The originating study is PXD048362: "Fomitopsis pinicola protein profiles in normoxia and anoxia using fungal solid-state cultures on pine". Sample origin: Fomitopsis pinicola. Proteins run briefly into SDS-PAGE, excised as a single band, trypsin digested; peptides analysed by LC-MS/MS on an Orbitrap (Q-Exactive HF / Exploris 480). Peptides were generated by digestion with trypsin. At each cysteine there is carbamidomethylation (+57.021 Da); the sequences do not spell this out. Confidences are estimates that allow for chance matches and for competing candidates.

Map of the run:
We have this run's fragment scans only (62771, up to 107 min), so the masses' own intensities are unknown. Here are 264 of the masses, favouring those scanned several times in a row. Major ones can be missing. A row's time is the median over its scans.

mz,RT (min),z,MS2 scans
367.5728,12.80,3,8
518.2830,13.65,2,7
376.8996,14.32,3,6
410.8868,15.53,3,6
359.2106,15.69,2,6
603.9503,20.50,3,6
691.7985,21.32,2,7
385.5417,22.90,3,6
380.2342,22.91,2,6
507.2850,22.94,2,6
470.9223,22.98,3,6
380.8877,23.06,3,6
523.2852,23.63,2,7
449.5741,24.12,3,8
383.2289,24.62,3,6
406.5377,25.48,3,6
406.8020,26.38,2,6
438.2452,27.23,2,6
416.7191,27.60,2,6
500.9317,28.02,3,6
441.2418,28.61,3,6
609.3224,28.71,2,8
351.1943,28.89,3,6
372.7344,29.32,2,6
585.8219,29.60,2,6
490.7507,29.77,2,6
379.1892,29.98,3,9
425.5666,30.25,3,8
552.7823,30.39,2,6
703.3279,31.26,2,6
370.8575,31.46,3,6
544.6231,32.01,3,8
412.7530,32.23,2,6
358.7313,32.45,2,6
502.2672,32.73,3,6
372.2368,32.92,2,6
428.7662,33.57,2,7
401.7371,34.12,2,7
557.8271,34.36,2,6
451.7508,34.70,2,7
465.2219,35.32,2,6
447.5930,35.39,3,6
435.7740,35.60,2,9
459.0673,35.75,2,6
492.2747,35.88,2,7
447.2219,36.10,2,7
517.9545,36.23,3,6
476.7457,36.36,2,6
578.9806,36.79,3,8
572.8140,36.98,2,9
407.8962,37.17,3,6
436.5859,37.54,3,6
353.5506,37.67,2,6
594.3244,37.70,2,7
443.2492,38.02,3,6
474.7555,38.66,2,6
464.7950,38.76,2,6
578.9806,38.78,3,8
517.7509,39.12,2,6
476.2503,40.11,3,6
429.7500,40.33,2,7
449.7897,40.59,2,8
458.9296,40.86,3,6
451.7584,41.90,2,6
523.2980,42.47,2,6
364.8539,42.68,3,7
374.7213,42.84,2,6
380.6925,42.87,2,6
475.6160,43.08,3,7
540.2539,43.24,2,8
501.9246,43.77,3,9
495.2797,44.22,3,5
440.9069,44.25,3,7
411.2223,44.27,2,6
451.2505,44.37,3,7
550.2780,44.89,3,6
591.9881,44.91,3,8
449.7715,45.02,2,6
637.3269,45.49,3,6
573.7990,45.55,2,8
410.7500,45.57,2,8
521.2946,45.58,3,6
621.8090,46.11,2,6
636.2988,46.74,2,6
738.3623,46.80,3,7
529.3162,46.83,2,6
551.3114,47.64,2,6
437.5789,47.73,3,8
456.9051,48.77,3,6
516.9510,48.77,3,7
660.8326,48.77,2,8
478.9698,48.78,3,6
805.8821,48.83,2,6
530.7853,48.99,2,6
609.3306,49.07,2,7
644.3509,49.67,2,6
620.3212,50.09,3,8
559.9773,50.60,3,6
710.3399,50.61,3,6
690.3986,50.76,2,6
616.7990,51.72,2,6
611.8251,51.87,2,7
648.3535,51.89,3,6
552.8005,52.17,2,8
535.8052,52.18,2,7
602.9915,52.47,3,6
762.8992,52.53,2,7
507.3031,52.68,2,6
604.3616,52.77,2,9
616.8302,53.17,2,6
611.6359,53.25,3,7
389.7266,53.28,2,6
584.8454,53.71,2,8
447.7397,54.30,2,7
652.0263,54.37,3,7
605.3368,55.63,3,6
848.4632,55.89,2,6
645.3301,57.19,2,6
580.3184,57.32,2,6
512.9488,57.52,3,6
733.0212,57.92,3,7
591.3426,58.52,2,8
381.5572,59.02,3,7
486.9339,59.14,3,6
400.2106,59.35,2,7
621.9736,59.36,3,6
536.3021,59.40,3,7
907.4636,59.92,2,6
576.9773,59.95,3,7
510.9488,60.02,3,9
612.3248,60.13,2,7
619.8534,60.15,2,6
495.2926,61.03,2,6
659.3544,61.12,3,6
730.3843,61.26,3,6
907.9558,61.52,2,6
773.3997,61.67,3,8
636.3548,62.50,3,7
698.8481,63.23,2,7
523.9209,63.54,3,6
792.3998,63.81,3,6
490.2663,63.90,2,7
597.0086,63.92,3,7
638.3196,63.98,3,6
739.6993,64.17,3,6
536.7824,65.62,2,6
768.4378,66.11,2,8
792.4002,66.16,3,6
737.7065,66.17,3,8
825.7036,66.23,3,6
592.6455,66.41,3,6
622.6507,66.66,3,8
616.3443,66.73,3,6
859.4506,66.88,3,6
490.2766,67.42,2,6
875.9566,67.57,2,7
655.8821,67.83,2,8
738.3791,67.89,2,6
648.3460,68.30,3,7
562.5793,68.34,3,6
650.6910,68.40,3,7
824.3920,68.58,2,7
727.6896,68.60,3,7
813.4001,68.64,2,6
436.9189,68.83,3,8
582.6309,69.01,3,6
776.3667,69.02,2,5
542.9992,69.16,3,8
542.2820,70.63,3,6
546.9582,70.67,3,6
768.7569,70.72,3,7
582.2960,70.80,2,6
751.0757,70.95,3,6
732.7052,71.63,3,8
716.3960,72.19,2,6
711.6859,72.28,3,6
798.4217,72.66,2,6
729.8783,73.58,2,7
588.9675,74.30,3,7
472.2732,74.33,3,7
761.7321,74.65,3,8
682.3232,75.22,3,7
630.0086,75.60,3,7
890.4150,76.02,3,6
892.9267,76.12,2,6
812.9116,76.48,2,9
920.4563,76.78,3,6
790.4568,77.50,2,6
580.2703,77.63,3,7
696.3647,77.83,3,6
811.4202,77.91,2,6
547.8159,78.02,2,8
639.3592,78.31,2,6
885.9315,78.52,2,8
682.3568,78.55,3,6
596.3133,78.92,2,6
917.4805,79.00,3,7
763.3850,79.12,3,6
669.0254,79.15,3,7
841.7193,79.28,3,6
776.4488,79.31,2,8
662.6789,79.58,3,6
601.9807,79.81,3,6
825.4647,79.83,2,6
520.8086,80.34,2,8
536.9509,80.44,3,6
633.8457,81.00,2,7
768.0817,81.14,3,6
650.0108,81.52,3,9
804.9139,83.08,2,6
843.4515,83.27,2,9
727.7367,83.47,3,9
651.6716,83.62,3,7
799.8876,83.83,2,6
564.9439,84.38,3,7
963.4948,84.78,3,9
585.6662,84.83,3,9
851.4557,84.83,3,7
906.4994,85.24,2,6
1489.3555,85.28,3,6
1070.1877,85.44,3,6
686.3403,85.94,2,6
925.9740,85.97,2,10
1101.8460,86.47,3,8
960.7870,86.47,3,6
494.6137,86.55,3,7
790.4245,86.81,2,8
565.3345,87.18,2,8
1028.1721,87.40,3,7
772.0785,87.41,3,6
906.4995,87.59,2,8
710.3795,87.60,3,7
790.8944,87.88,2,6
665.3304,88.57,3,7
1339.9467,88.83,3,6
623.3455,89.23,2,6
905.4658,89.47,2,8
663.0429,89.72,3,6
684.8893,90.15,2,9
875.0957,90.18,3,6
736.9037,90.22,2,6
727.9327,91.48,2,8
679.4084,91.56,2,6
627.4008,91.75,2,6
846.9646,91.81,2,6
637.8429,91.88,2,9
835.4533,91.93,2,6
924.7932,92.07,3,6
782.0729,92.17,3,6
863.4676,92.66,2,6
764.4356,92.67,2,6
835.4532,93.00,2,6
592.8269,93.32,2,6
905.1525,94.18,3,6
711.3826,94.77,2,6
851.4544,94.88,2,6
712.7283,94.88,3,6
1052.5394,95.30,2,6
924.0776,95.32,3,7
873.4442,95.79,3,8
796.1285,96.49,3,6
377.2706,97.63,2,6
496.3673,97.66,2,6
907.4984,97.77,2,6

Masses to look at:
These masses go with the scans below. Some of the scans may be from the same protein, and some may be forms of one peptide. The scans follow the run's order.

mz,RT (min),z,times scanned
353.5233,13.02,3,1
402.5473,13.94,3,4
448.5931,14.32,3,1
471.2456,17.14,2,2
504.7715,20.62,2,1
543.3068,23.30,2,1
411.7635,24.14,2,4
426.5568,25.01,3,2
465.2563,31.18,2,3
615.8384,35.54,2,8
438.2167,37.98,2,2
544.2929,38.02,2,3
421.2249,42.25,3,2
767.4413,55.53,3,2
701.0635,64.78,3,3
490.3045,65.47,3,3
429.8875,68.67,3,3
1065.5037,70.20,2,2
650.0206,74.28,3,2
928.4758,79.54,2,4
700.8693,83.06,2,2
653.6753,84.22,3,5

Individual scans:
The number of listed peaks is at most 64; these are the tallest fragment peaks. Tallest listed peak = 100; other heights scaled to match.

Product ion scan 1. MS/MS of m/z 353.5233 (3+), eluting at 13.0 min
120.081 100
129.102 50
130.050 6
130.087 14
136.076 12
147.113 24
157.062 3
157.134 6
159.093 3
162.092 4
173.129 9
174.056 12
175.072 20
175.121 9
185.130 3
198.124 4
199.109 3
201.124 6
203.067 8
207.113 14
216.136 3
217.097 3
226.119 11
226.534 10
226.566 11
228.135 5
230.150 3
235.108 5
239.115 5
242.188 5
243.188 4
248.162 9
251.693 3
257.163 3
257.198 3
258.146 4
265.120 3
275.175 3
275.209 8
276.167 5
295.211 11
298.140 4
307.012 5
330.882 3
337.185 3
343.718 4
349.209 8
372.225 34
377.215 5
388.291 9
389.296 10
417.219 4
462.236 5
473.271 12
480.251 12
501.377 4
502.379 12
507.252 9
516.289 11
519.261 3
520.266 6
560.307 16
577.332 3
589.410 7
Interpreted peaks: 147.113: y(1) +K, 248.162: y(2) +T, 349.209: y(3) +T, 216.136: b(2) +SK, 159.093: b(3)^2+ +T, 480.251: b(4) +Y, 129.102: y(1)-18, 130.087: y(1)-17, 230.150: y(2)-18, 198.124: b(2)-18, 199.109: b(2)-17, 462.236: b(4)-18, 136.076: Y immonium
Suggested sequence: SKTYVMTTK
Certainty: 99%
Protein: FAD/NAD-binding domain-containing protein (FOMPIDRAFT_161661, S8FBB3, Fomitopsis schrenkii)

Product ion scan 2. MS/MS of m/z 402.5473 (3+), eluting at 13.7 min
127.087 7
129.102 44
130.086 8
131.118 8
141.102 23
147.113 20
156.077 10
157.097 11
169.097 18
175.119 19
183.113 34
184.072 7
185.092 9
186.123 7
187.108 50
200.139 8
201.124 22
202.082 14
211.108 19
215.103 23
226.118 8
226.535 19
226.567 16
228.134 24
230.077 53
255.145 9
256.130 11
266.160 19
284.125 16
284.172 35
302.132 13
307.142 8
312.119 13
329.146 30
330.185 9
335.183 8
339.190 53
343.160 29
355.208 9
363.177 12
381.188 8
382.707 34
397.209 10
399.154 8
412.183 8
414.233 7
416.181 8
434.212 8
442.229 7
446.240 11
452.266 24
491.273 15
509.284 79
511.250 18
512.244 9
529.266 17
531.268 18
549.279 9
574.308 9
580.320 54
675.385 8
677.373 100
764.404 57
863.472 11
Interpreted peaks: 147.113: y(1) +K, 284.172: y(2) +H, 355.208: y(3) +A, 452.266: y(4) +P, 509.284: y(5) +G, 255.145: y(5)^2+, 580.320: y(6) +A, 677.373: y(7) +P, 339.190: y(7)^2+, 764.404: y(8) +S, 382.707: y(8)^2+, 863.472: y(9) +V, 228.134: b(2) +LN, 343.160: b(3) +D, 442.229: b(4) +V, 529.266: b(5) +S, 129.102: y(1)-18, 130.086: y(1)-17, 266.160: y(2)-18, 211.108: b(2)-17, 511.250: b(5)-18, 200.139: a(2), 414.233: a(4), 141.102: int. PA-28, 157.097: int. SP-28, 169.097: int. PA, 185.092: int. SP, 187.108: int. VS, 202.082: int. ND-28, 215.103: int. DV, 226.118: int. PAG, 230.077: int. ND, 256.130: int. SPA, 284.125: int. DVS-18, 302.132: int. DVS, 329.146: int. NDV, 363.177: int. GPAH, 531.268: int. PAGPAH
Suggested sequence: LNDVSPAGPAHK
Certainty: 99%
Protein: Voltage-dependent ion-selective channel (FOMPIDRAFT_1024988, S8DWK0, Fomitopsis schrenkii)

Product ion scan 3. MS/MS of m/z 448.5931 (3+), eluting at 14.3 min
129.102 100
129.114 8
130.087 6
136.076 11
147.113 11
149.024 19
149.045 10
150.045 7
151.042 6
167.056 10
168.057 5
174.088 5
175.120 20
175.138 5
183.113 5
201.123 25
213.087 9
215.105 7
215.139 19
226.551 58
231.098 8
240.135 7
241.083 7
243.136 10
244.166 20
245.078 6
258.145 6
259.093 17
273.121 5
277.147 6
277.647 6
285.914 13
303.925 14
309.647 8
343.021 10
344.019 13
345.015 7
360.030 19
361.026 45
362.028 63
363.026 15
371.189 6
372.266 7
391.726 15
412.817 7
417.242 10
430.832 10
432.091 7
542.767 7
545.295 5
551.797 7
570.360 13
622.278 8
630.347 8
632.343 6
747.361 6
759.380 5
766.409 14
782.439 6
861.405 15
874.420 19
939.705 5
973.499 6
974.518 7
Interpreted peaks: 175.120: y(1) +R, 417.242: y(3) +IE, 545.295: y(4) +Q, 632.343: y(5) +S, 747.361: y(6) +D, 861.405: y(7) +N, 551.797: y(9)^2+ +IK, 782.439: b(7)-17, 391.726: b(7)-17^2+, 129.114: R immonium
Suggested sequence: IKIKNDSQIER
Certainty: 90%
Protein: FAD/NAD-binding domain-containing protein (FOMPIDRAFT_161661, S8FBB3, Fomitopsis schrenkii)

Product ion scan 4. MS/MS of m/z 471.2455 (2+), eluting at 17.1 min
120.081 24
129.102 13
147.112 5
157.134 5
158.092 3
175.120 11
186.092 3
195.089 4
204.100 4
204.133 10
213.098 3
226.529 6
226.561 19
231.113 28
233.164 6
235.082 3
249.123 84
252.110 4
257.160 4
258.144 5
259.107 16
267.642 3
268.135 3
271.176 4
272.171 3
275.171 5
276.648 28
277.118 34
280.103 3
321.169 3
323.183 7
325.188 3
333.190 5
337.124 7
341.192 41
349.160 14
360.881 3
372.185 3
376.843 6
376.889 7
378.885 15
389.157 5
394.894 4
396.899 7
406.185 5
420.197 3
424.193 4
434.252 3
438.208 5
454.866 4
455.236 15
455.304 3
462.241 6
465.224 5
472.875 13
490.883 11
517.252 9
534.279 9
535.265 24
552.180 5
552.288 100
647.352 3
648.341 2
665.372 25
Interpreted peaks: 147.112: y(1) +K, 204.133: y(2) +G, 341.192: y(3) +H, 455.236: y(4) +N, 552.288: y(5) +P, 276.648: y(5)^2+, 665.372: y(6) +L, 333.190: y(6)^2+, 277.118: b(2) +EF, 129.102: y(1)-18, 323.183: y(3)-18, 438.208: y(4)-17, 535.265: y(5)-17, 268.135: y(5)-17^2+, 648.341: y(6)-17, 259.107: b(2)-18, 249.123: a(2), 462.241: precursor-18^2+, 195.089: int. HG, 252.110: int. NH, 325.188: int. LPN, 349.160: int. PNH, 406.185: int. PNHG, 120.081: F immonium
Suggested sequence: EFLPNHGK
Certainty: 99%
Protein: FAD/NAD-binding domain-containing protein (FOMPIDRAFT_161661, S8FBB3, Fomitopsis schrenkii)

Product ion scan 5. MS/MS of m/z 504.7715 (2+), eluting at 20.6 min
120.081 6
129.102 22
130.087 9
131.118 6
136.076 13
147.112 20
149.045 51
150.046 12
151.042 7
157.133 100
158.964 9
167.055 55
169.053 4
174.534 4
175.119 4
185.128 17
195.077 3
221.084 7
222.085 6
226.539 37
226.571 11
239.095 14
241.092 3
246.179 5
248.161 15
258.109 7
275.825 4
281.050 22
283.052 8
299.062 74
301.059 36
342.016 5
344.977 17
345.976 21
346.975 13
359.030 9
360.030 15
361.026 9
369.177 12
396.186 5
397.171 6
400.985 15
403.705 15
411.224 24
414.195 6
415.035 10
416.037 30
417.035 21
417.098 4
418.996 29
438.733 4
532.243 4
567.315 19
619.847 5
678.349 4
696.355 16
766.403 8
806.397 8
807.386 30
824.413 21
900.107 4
Interpreted peaks: 147.112: y(1) +K, 248.161: y(2) +T, 411.224: y(3) +Y, 567.315: y(5) +GV, 696.355: y(6) +E, 824.413: y(7) +Q, 185.128: b(2) +AI, 129.102: y(1)-18, 130.087: y(1)-17, 678.349: y(6)-18, 806.397: y(7)-18, 807.386: y(7)-17, 403.705: y(7)-18^2+, 157.133: a(2), 414.195: int. QEGV, 136.076: Y immonium
Suggested sequence: AIQEGVYTK
Certainty: 99%
Protein: FAD/NAD-binding domain-containing protein (FOMPIDRAFT_161661, S8FBB3, Fomitopsis schrenkii)

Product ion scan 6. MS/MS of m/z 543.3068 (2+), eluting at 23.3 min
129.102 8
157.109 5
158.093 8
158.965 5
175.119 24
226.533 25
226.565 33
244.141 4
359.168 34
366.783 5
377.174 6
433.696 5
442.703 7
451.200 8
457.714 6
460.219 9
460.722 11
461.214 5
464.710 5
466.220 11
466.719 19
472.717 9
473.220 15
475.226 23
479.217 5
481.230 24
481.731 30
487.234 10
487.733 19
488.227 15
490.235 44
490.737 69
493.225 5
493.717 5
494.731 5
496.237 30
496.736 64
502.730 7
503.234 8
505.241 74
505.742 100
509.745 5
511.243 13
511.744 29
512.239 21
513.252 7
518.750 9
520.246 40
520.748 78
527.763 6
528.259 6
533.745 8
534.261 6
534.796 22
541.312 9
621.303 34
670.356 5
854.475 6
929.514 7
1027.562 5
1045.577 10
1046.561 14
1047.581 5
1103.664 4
Interpreted peaks: 175.119: y(1) +R, 929.514: y(9), 541.312: b(5), 670.356: b(6) +E, 854.475: b(8) +LA, 157.109: y(1)-18, 158.093: y(1)-17, 534.796: precursor-17^2+
Suggested sequence: RLVGDELAGR
Certainty: 90%
Protein: FAD/NAD-binding domain-containing protein (FOMPIDRAFT_161661, S8FBB3, Fomitopsis schrenkii)

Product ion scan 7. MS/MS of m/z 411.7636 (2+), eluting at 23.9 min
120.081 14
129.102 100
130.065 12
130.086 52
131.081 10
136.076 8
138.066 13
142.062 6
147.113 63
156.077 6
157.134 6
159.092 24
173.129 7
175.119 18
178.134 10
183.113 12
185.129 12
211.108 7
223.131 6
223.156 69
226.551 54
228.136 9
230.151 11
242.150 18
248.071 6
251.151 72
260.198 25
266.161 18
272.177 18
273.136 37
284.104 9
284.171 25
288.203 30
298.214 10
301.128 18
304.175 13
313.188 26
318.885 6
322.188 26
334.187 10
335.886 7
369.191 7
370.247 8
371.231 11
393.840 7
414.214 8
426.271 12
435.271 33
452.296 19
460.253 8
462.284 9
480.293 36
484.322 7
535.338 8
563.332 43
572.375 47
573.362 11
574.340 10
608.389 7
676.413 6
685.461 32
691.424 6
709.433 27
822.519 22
Interpreted peaks: 147.113: y(1) +K, 260.198: y(2) +I, 572.375: y(5) +ALQ, 685.461: y(6) +L, 251.151: b(2) +HL, 322.188: b(3) +A, 435.271: b(4) +L, 563.332: b(5) +Q, 676.413: b(6) +I, 129.102: y(1)-18, 130.086: y(1)-17, 370.247: y(3)-18, 371.231: y(3)-17, 304.175: b(3)-18, 223.156: a(2), 535.338: a(5), 298.214: int. LAL, 313.188: int. ALQ, 426.271: int. LALQ
Suggested sequence: HLALQIK
Certainty: 99%
Protein: FAD/NAD-binding domain-containing protein (FOMPIDRAFT_161661, S8FBB3, Fomitopsis schrenkii)
Likely interfering peptide: INWITKPVHK [z=3] - 228.136: b(2), 284.171: y(2), 414.214: b(3), 480.293: y(4), 608.389: y(5), 709.433: y(6), 822.519: y(7)

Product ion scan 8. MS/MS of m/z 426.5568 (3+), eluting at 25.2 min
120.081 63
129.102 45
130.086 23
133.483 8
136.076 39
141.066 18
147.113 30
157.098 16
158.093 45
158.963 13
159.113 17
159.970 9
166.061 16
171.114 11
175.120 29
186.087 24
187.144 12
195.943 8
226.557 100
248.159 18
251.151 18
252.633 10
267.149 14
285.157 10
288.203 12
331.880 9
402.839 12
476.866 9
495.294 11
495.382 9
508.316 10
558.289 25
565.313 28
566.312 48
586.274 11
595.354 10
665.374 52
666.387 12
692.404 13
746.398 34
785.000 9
Interpreted peaks: 147.113: y(1) +K, 248.159: y(2) +T, 508.316: y(4) +FI, 595.354: y(5) +S, 692.404: y(6) +P, 251.151: b(2) +IH, 586.274: b(5) +TSM[+15.9949], 129.102: y(1)-18, 130.086: y(1)-17, 120.081: F immonium
Suggested sequence: IHTSM[+15.9949]PSFITK
Certainty: 99%
Protein: FAD/NAD-binding domain-containing protein (FOMPIDRAFT_161661, S8FBB3, Fomitopsis schrenkii)

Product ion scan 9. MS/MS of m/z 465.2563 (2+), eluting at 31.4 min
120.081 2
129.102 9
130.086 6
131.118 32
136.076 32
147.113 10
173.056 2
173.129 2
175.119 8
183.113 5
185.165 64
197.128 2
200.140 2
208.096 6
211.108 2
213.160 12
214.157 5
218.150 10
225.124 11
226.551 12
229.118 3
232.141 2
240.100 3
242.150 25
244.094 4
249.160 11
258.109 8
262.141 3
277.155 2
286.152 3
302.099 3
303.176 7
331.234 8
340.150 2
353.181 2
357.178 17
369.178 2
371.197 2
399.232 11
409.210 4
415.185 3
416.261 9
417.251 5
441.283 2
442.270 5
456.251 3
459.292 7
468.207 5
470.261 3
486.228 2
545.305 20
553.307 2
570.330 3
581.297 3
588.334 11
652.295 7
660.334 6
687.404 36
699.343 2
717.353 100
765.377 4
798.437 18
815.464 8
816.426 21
Interpreted peaks: 175.119: y(1) +R, 232.141: y(2) +G, 303.176: y(3) +A, 416.261: y(4) +L, 545.305: y(5) +E, 660.334: y(6) +D, 717.353: y(7) +G, 816.426: y(8) +V, 213.160: b(2) +LV, 286.152: y(3)-17, 399.232: y(4)-17, 699.343: y(7)-18, 185.165: a(2), 456.251: precursor-18^2+, 173.056: int. GD, 242.150: int. LAG, 302.099: int. GDE, 415.185: int. GDEL
Suggested sequence: LVGDELAGR
Certainty: 99%
Protein: FAD/NAD-binding domain-containing protein (FOMPIDRAFT_161661, S8FBB3, Fomitopsis schrenkii)

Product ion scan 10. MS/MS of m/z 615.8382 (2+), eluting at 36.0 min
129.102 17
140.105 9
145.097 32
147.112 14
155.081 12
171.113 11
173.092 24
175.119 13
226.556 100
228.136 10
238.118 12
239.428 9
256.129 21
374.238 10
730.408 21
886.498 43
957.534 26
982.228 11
Interpreted peaks: 147.112: y(1) +K, 374.238: y(4) +VGA, 730.408: y(7) +NLE, 886.498: y(9) +GV, 957.534: y(10) +A, 173.092: b(2) +AT, 129.102: y(1)-18, 155.081: b(2)-18, 256.129: b(3)-18, 145.097: a(2), 228.136: int. NL
Suggested sequence: ATTAGVNLEVGAK
Certainty: 99%
Protein: Voltage-dependent ion-selective channel (FOMPIDRAFT_1024988, S8DWK0, Fomitopsis schrenkii)

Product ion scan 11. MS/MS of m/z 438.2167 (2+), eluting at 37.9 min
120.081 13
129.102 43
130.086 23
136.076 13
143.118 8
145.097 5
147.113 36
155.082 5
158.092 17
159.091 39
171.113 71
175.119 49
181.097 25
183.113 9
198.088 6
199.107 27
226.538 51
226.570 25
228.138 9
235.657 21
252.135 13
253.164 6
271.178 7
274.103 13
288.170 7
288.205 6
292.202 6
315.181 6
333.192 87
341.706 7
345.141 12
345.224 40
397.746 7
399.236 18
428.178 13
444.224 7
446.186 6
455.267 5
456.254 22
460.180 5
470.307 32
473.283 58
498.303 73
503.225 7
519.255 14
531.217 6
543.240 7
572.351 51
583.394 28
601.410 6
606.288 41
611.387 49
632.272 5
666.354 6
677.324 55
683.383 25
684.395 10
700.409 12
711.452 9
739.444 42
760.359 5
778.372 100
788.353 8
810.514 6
Interpreted peaks: 147.113: y(1) +K, 333.192: y(2) +W, 519.255: y(4) +GE, 606.288: y(5) +S, 677.324: y(6) +A, 778.372: y(7) +T, 199.107: b(2) +PT, 543.240: b(6), 129.102: y(1)-18, 130.086: y(1)-17, 315.181: y(2)-18, 444.224: y(3)-18, 760.359: y(7)-18, 181.097: b(2)-18, 252.135: b(3)-18, 171.113: a(2), 274.103: int. SGE, 345.141: int. ASGE, 460.180: int. SGEW, 159.091: W immonium
Suggested sequence: PTASGEWK
Certainty: 99%
Protein: FAD/NAD-binding domain-containing protein (FOMPIDRAFT_161661, S8FBB3, Fomitopsis schrenkii)

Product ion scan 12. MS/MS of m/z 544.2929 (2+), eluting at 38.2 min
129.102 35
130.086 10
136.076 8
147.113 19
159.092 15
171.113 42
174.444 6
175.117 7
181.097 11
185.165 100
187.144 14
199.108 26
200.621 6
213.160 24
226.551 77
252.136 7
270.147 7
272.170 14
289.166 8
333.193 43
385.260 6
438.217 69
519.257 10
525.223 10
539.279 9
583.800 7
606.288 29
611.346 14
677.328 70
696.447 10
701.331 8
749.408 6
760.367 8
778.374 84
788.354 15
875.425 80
Compared with scan 11, the neutral mass is about 212.15 Da heavier. The peaks in common include that scan's y(1), y(2), y(4), y(5), y(6) and y(7).
Interpreted peaks: 147.113: y(1) +K, 333.193: y(2) +W, 519.257: y(4) +GE, 606.288: y(5) +S, 677.328: y(6) +A, 778.374: y(7) +T, 875.425: y(8) +P, 438.217: y(8)^2+, 213.160: b(2) +LV, 129.102: y(1)-18, 130.086: y(1)-17, 760.367: y(7)-18, 185.165: a(2), 171.113: int. PT-28, 181.097: int. PT-18, 199.108: int. PT, 252.136: int. PTA-18, 270.147: int. PTA, 159.092: W immonium
Suggested sequence: LVPTASGEWK
Certainty: 99%
Protein: FAD/NAD-binding domain-containing protein (FOMPIDRAFT_161661, S8FBB3, Fomitopsis schrenkii)

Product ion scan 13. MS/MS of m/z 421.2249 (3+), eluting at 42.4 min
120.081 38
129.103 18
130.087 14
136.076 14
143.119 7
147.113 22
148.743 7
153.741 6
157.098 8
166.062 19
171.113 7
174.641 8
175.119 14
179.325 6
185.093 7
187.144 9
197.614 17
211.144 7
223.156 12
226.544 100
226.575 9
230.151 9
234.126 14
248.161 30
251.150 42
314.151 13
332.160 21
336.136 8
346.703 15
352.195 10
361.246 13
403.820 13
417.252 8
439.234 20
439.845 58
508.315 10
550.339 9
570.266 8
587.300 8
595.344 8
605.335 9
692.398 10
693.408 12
Against scan 8, this peptide measures about 16.00 Da lighter. The peaks in common include scan 8's b(2), y(1), y(2), y(4), y(5) and y(6). Shifted by that mass: scan 8's b(5) to 570.266.
Interpreted peaks: 147.113: y(1) +K, 248.161: y(2) +T, 361.246: y(3) +I, 508.315: y(4) +F, 595.344: y(5) +S, 692.398: y(6) +P, 346.703: y(6)^2+, 251.150: b(2) +IH, 352.195: b(3) +T, 439.234: b(4) +S, 570.266: b(5) +M, 129.103: y(1)-18, 130.087: y(1)-17, 230.151: y(2)-18, 223.156: a(2), 314.151: int. PSF-18, 332.160: int. PSF, 120.081: F immonium
Suggested sequence: IHTSMPSFITK
Certainty: 99%
Protein: FAD/NAD-binding domain-containing protein (FOMPIDRAFT_161661, S8FBB3, Fomitopsis schrenkii)

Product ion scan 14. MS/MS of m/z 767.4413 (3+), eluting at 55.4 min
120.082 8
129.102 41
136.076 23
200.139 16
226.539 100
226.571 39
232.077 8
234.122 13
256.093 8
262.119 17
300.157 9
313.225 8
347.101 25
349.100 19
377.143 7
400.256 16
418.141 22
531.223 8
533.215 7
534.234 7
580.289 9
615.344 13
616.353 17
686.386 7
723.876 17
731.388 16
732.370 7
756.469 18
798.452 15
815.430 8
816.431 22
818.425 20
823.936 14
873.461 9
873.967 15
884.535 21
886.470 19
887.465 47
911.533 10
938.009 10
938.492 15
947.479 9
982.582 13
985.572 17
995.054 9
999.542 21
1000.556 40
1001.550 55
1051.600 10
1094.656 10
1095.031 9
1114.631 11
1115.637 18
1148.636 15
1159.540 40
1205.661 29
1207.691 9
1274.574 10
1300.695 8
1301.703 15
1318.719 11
Interpreted peaks: 400.256: y(4), 756.469: y(7) +SLR, 884.535: y(8) +Q, 985.572: y(9) +T, 1148.636: y(10) +Y, 1205.661: y(11) +G, 200.139: b(2) +AK, 313.225: b(3) +I, 798.452: b(8), 911.533: b(9) +L, 982.582: b(10) +A, 816.431: b(16)^2+, 999.542: b(19)^2+ +LRP, 129.102: y(1)-18, 1301.703: y(12)-17, 686.386: y(13)-18^2+, 136.076: Y immonium
Suggested sequence: AKINNSGILALGYTQSLRPGVK
Certainty: 99%
Protein: Voltage-dependent ion-selective channel (FOMPIDRAFT_1024988, S8DWK0, Fomitopsis schrenkii)
Likely interfering peptide: NFDPDESPSGMLAR [z=2] - 262.119: b(2), 377.143: b(3), 731.388: y(7), 1159.540: y(11), 1274.574: y(12)

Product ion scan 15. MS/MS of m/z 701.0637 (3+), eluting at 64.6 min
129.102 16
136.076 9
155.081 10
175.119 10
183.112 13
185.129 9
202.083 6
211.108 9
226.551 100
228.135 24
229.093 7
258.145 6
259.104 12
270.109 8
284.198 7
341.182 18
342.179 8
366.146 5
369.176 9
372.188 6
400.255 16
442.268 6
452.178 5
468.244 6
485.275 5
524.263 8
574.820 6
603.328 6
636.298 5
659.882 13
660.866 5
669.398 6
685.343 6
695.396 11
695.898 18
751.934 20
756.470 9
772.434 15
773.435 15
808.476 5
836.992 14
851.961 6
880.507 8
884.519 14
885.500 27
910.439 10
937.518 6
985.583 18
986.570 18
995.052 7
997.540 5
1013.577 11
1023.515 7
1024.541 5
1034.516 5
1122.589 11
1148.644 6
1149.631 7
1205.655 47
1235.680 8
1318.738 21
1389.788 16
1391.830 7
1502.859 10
Compared with scan 14, the neutral mass is about 199.13 Da lighter. Shared peaks include that scan's y(4), y(7), y(8), y(9), y(10) and y(11).
Interpreted peaks: 400.255: y(4), 756.470: y(7) +SLR, 884.519: y(8) +Q, 985.583: y(9) +T, 1148.644: y(10) +Y, 574.820: y(10)^2+, 1205.655: y(11) +G, 603.328: y(11)^2+, 1318.738: y(12) +L, 659.882: y(12)^2+, 1389.788: y(13) +A, 695.396: y(13)^2+, 1502.859: y(14) +L, 751.934: y(14)^2+, 808.476: y(15)^2+ +I, 836.992: y(16)^2+ +G, 880.507: y(17)^2+ +S, 937.518: y(18)^2+ +N, 228.135: b(2) +IN, 342.179: b(3) +N, 129.102: y(1)-18, 211.108: b(2)-17, 258.145: int. SGI, 259.104: int. NSG, 284.198: int. GIL, 372.188: int. NSGI, 136.076: Y immonium, 695.898: y(13)^2+ 13C
Suggested sequence: INNSGILALGYTQSLRPGVK
Certainty: 99%
Protein: Voltage-dependent ion-selective channel (FOMPIDRAFT_1024988, S8DWK0, Fomitopsis schrenkii)

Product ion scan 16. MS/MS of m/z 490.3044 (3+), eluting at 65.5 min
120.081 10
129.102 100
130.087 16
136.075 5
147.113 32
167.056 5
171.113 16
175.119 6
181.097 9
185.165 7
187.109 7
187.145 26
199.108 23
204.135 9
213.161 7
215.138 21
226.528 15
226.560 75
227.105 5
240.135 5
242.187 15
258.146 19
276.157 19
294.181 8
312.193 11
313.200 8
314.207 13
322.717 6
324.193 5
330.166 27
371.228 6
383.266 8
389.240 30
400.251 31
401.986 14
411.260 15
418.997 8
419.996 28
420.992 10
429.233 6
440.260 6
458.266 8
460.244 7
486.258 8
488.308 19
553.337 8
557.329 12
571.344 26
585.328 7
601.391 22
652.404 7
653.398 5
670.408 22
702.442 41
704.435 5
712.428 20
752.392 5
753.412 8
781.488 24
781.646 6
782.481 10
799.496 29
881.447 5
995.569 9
Interpreted peaks: 147.113: y(1) +K, 276.157: y(2) +E, 389.240: y(3) +L, 488.308: y(4) +V, 601.391: y(5) +L, 702.442: y(6) +T, 799.496: y(7) +P, 400.251: y(7)^2+, 242.187: b(2) +LK, 571.344: b(5) +TLD, 670.408: b(6) +V, 129.102: y(1)-18, 130.087: y(1)-17, 258.146: y(2)-18, 371.228: y(3)-18, 781.488: y(7)-18, 995.569: y(9)-18, 553.337: b(5)-18, 652.404: b(6)-18, 294.181: int. PTL-18, 312.193: int. PTL, 314.207: int. TLV, 330.166: int. TLD, 411.260: int. VPTL, 429.233: int. TLDV
Suggested sequence: LKTLDVPTLVLEK
Certainty: 99%
Protein: FAD/NAD-binding domain-containing protein (FOMPIDRAFT_161661, S8FBB3, Fomitopsis schrenkii)

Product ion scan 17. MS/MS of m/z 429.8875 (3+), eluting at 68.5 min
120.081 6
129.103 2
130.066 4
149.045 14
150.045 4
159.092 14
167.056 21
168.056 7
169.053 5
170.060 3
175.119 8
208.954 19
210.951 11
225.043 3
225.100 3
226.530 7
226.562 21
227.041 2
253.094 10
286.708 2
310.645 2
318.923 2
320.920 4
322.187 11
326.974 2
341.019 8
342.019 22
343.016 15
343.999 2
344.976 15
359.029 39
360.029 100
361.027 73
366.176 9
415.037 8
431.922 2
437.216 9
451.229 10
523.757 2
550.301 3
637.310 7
Interpreted peaks: 175.119: y(1) +R, 322.187: y(2) +F, 451.229: y(3) +E, 637.310: y(4) +W, 253.094: b(2) +DH, 366.176: b(3) +L, 437.216: b(4) +A, 550.301: b(5) +L, 310.645: y(4)-17^2+, 225.100: a(2), 120.081: F immonium, 159.092: W immonium
Suggested sequence: DHLALTWEFR
Certainty: 99%
Protein: FAD/NAD-binding domain-containing protein (FOMPIDRAFT_161661, S8FBB3, Fomitopsis schrenkii)

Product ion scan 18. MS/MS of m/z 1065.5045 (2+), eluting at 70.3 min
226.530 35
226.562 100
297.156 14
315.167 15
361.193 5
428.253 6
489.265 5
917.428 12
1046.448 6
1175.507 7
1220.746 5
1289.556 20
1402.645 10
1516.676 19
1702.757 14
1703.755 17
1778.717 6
Interpreted peaks: 361.193: y(2) +WR, 489.265: y(4) +GA, 917.428: y(8), 1046.448: y(9) +E, 1175.507: y(10) +E, 1289.556: y(11) +N, 1402.645: y(12) +L, 1516.676: y(13) +N, 1702.757: y(14) +W, 315.167: b(3) +VSQ, 428.253: b(4) +I, 297.156: b(3)-18, 1703.755: y(14) 13C
Suggested sequence: VSQIWNLNEEGEQNGAWR
Certainty: 99%
Protein: FAD/NAD-binding domain-containing protein (FOMPIDRAFT_161661, S8FBB3, Fomitopsis schrenkii)

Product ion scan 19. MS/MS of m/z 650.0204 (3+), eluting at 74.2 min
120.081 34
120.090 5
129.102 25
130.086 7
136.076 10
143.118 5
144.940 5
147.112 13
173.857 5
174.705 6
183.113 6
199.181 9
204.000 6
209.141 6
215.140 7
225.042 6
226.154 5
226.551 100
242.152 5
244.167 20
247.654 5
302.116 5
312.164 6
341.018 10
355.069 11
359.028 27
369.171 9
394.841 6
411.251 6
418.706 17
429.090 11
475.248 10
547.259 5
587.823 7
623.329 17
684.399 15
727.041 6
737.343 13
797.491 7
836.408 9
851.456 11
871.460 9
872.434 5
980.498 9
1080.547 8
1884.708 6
Interpreted peaks: 147.112: y(1) +K, 244.167: y(2) +P, 684.399: y(8), 797.491: y(9) +L, 737.343: b(6), 369.171: b(6)^2+, 836.408: b(7) +V, 418.706: b(7)^2+, 475.248: b(8)^2+ +I, 1080.547: b(9) +M, 129.102: y(1)-18, 130.086: y(1)-17, 226.154: y(2)-18, 242.152: int. ALG, 120.081: F immonium
Suggested sequence: TFHVDHVIMALGLGGGVPK
Certainty: 90%
Protein: FAD/NAD-binding domain-containing protein (FOMPIDRAFT_161661, S8FBB3, Fomitopsis schrenkii)

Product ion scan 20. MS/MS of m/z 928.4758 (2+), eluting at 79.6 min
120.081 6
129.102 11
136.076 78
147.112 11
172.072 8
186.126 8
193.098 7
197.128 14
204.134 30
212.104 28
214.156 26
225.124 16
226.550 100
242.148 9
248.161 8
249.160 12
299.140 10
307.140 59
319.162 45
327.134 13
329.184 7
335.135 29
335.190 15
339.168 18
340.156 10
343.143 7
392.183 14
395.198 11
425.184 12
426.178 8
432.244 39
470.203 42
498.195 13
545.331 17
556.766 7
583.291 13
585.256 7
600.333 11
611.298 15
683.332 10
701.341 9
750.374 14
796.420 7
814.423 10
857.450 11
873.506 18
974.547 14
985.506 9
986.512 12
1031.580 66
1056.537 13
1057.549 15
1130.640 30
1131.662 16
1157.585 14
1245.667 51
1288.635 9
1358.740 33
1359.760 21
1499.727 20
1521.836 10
Interpreted peaks: 147.112: y(1) +K, 204.134: y(2) +G, 319.162: y(3) +D, 432.244: y(4) +I, 545.331: y(5) +I, 873.506: y(8) +SQL, 974.547: y(9) +T, 1031.580: y(10) +G, 1130.640: y(11) +V, 1245.667: y(12) +D, 1358.740: y(13) +L, 1521.836: y(14) +Y, 172.072: b(3) +GGG, 335.135: b(4) +Y, 498.195: b(5) +Y, 129.102: y(1)-18, 307.140: a(4), 470.203: a(5), 299.140: int. YY-28, 327.134: int. YY, 329.184: int. SQL, 392.183: int. YLD, 136.076: Y immonium
Suggested sequence: GGGYYLDVGTSQLIIDGK
Certainty: 99%
Protein: FAD/NAD-binding domain-containing protein (FOMPIDRAFT_161661, S8FBB3, Fomitopsis schrenkii)
Likely interfering peptide: QLDPNMTAQFVEFSTK [z=2] - 242.148: b(2), 248.161: y(2), 335.190: y(3), 1056.537: y(9), 1157.585: y(10), 1499.727: y(13)

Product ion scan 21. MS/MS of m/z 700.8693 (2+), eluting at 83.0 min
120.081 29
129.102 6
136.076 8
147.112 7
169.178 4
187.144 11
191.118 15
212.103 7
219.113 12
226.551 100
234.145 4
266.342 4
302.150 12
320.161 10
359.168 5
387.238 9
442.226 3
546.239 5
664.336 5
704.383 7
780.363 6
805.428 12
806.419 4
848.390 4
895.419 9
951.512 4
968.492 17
Interpreted peaks: 147.112: y(1) +K, 704.383: y(6), 805.428: y(7) +T, 968.492: y(8) +Y, 219.113: b(2) +AF, 320.161: b(3) +T, 129.102: y(1)-18, 302.150: b(3)-18, 191.118: a(2), 120.081: F immonium, 136.076: Y immonium
Suggested sequence: AFTLYTTLDDLK
Certainty: 99%
Protein: FAD/NAD-binding domain-containing protein (FOMPIDRAFT_161661, S8FBB3, Fomitopsis schrenkii)

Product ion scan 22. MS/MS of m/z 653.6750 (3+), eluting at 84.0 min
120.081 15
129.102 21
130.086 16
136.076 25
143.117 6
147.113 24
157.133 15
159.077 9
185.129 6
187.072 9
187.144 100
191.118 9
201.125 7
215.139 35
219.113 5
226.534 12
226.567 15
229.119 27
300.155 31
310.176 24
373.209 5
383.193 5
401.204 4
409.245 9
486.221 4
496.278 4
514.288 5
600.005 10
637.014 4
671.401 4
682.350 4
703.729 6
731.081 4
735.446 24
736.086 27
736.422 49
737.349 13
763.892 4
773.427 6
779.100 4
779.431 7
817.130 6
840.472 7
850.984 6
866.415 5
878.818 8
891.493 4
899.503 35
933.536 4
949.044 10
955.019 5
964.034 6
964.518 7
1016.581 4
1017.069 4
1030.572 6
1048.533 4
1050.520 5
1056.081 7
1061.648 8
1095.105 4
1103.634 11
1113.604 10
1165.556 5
Interpreted peaks: 147.113: y(1) +K, 373.209: y(3) +PE, 1048.533: y(9), 763.892: y(13)^2+, 219.113: b(2) +AF, 129.102: y(1)-18, 130.086: y(1)-17, 191.118: a(2), 120.081: F immonium, 136.076: Y immonium
Suggested sequence: AFTLYTTLDDLKGFPEK
Certainty: 90%
Protein: FAD/NAD-binding domain-containing protein (FOMPIDRAFT_161661, S8FBB3, Fomitopsis schrenkii)

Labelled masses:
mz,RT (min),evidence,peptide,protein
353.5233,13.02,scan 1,SKTYVMTTK,FAD/NAD-binding domain-containing protein (S8FBB3)
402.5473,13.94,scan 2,LNDVSPAGPAHK,Voltage-dependent ion-selective channel (S8DWK0)
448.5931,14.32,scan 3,IKIKNDSQIER,FAD/NAD-binding domain-containing protein (S8FBB3)
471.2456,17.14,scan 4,EFLPNHGK,FAD/NAD-binding domain-containing protein (S8FBB3)
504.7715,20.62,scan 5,AIQEGVYTK,FAD/NAD-binding domain-containing protein (S8FBB3)
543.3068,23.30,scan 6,RLVGDELAGR,FAD/NAD-binding domain-containing protein (S8FBB3)
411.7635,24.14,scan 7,HLALQIK,FAD/NAD-binding domain-containing protein (S8FBB3)
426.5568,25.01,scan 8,IHTSM[+15.9949]PSFITK,FAD/NAD-binding domain-containing protein (S8FBB3)
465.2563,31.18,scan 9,LVGDELAGR,FAD/NAD-binding domain-containing protein (S8FBB3)
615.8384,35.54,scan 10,ATTAGVNLEVGAK,Voltage-dependent ion-selective channel (S8DWK0)
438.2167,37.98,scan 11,PTASGEWK,FAD/NAD-binding domain-containing protein (S8FBB3)
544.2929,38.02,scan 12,LVPTASGEWK,FAD/NAD-binding domain-containing protein (S8FBB3)
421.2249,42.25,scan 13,IHTSMPSFITK,FAD/NAD-binding domain-containing protein (S8FBB3)
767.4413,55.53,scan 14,AKINNSGILALGYTQSLRPGVK,Voltage-dependent ion-selective channel (S8DWK0)
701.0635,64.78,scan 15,INNSGILALGYTQSLRPGVK,Voltage-dependent ion-selective channel (S8DWK0)
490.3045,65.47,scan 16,LKTLDVPTLVLEK,FAD/NAD-binding domain-containing protein (S8FBB3)
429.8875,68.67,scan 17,DHLALTWEFR,FAD/NAD-binding domain-containing protein (S8FBB3)
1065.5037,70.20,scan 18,VSQIWNLNEEGEQNGAWR,FAD/NAD-binding domain-containing protein (S8FBB3)
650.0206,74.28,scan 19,TFHVDHVIMALGLGGGVPK,FAD/NAD-binding domain-containing protein (S8FBB3)
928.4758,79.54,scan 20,GGGYYLDVGTSQLIIDGK,FAD/NAD-binding domain-containing protein (S8FBB3)
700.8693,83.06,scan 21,AFTLYTTLDDLK,FAD/NAD-binding domain-containing protein (S8FBB3)
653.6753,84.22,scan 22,AFTLYTTLDDLKGFPEK,FAD/NAD-binding domain-containing protein (S8FBB3)

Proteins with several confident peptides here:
- Scans 1, 3, 4, 5, 6, 7, 8, 9, 11, 12, 13, 16, 17, 18, 19, 20, 21 and 22: 17 peptides of FAD/NAD-binding domain-containing protein (FOMPIDRAFT_161661, S8FBB3, Fomitopsis schrenkii). These scans cover residues 84-93, 155-181, 187-194, 228-240, 329-347, 407-415, 439-449, 494-522, 556-583 and 606-621 of its 625 residues.
- Scans 2, 10, 14 and 15: 4 peptides of Voltage-dependent ion-selective channel (FOMPIDRAFT_1024988, S8DWK0, Fomitopsis schrenkii). These scans cover residues 218-230, 241-262 and 274-285 of its 294 residues.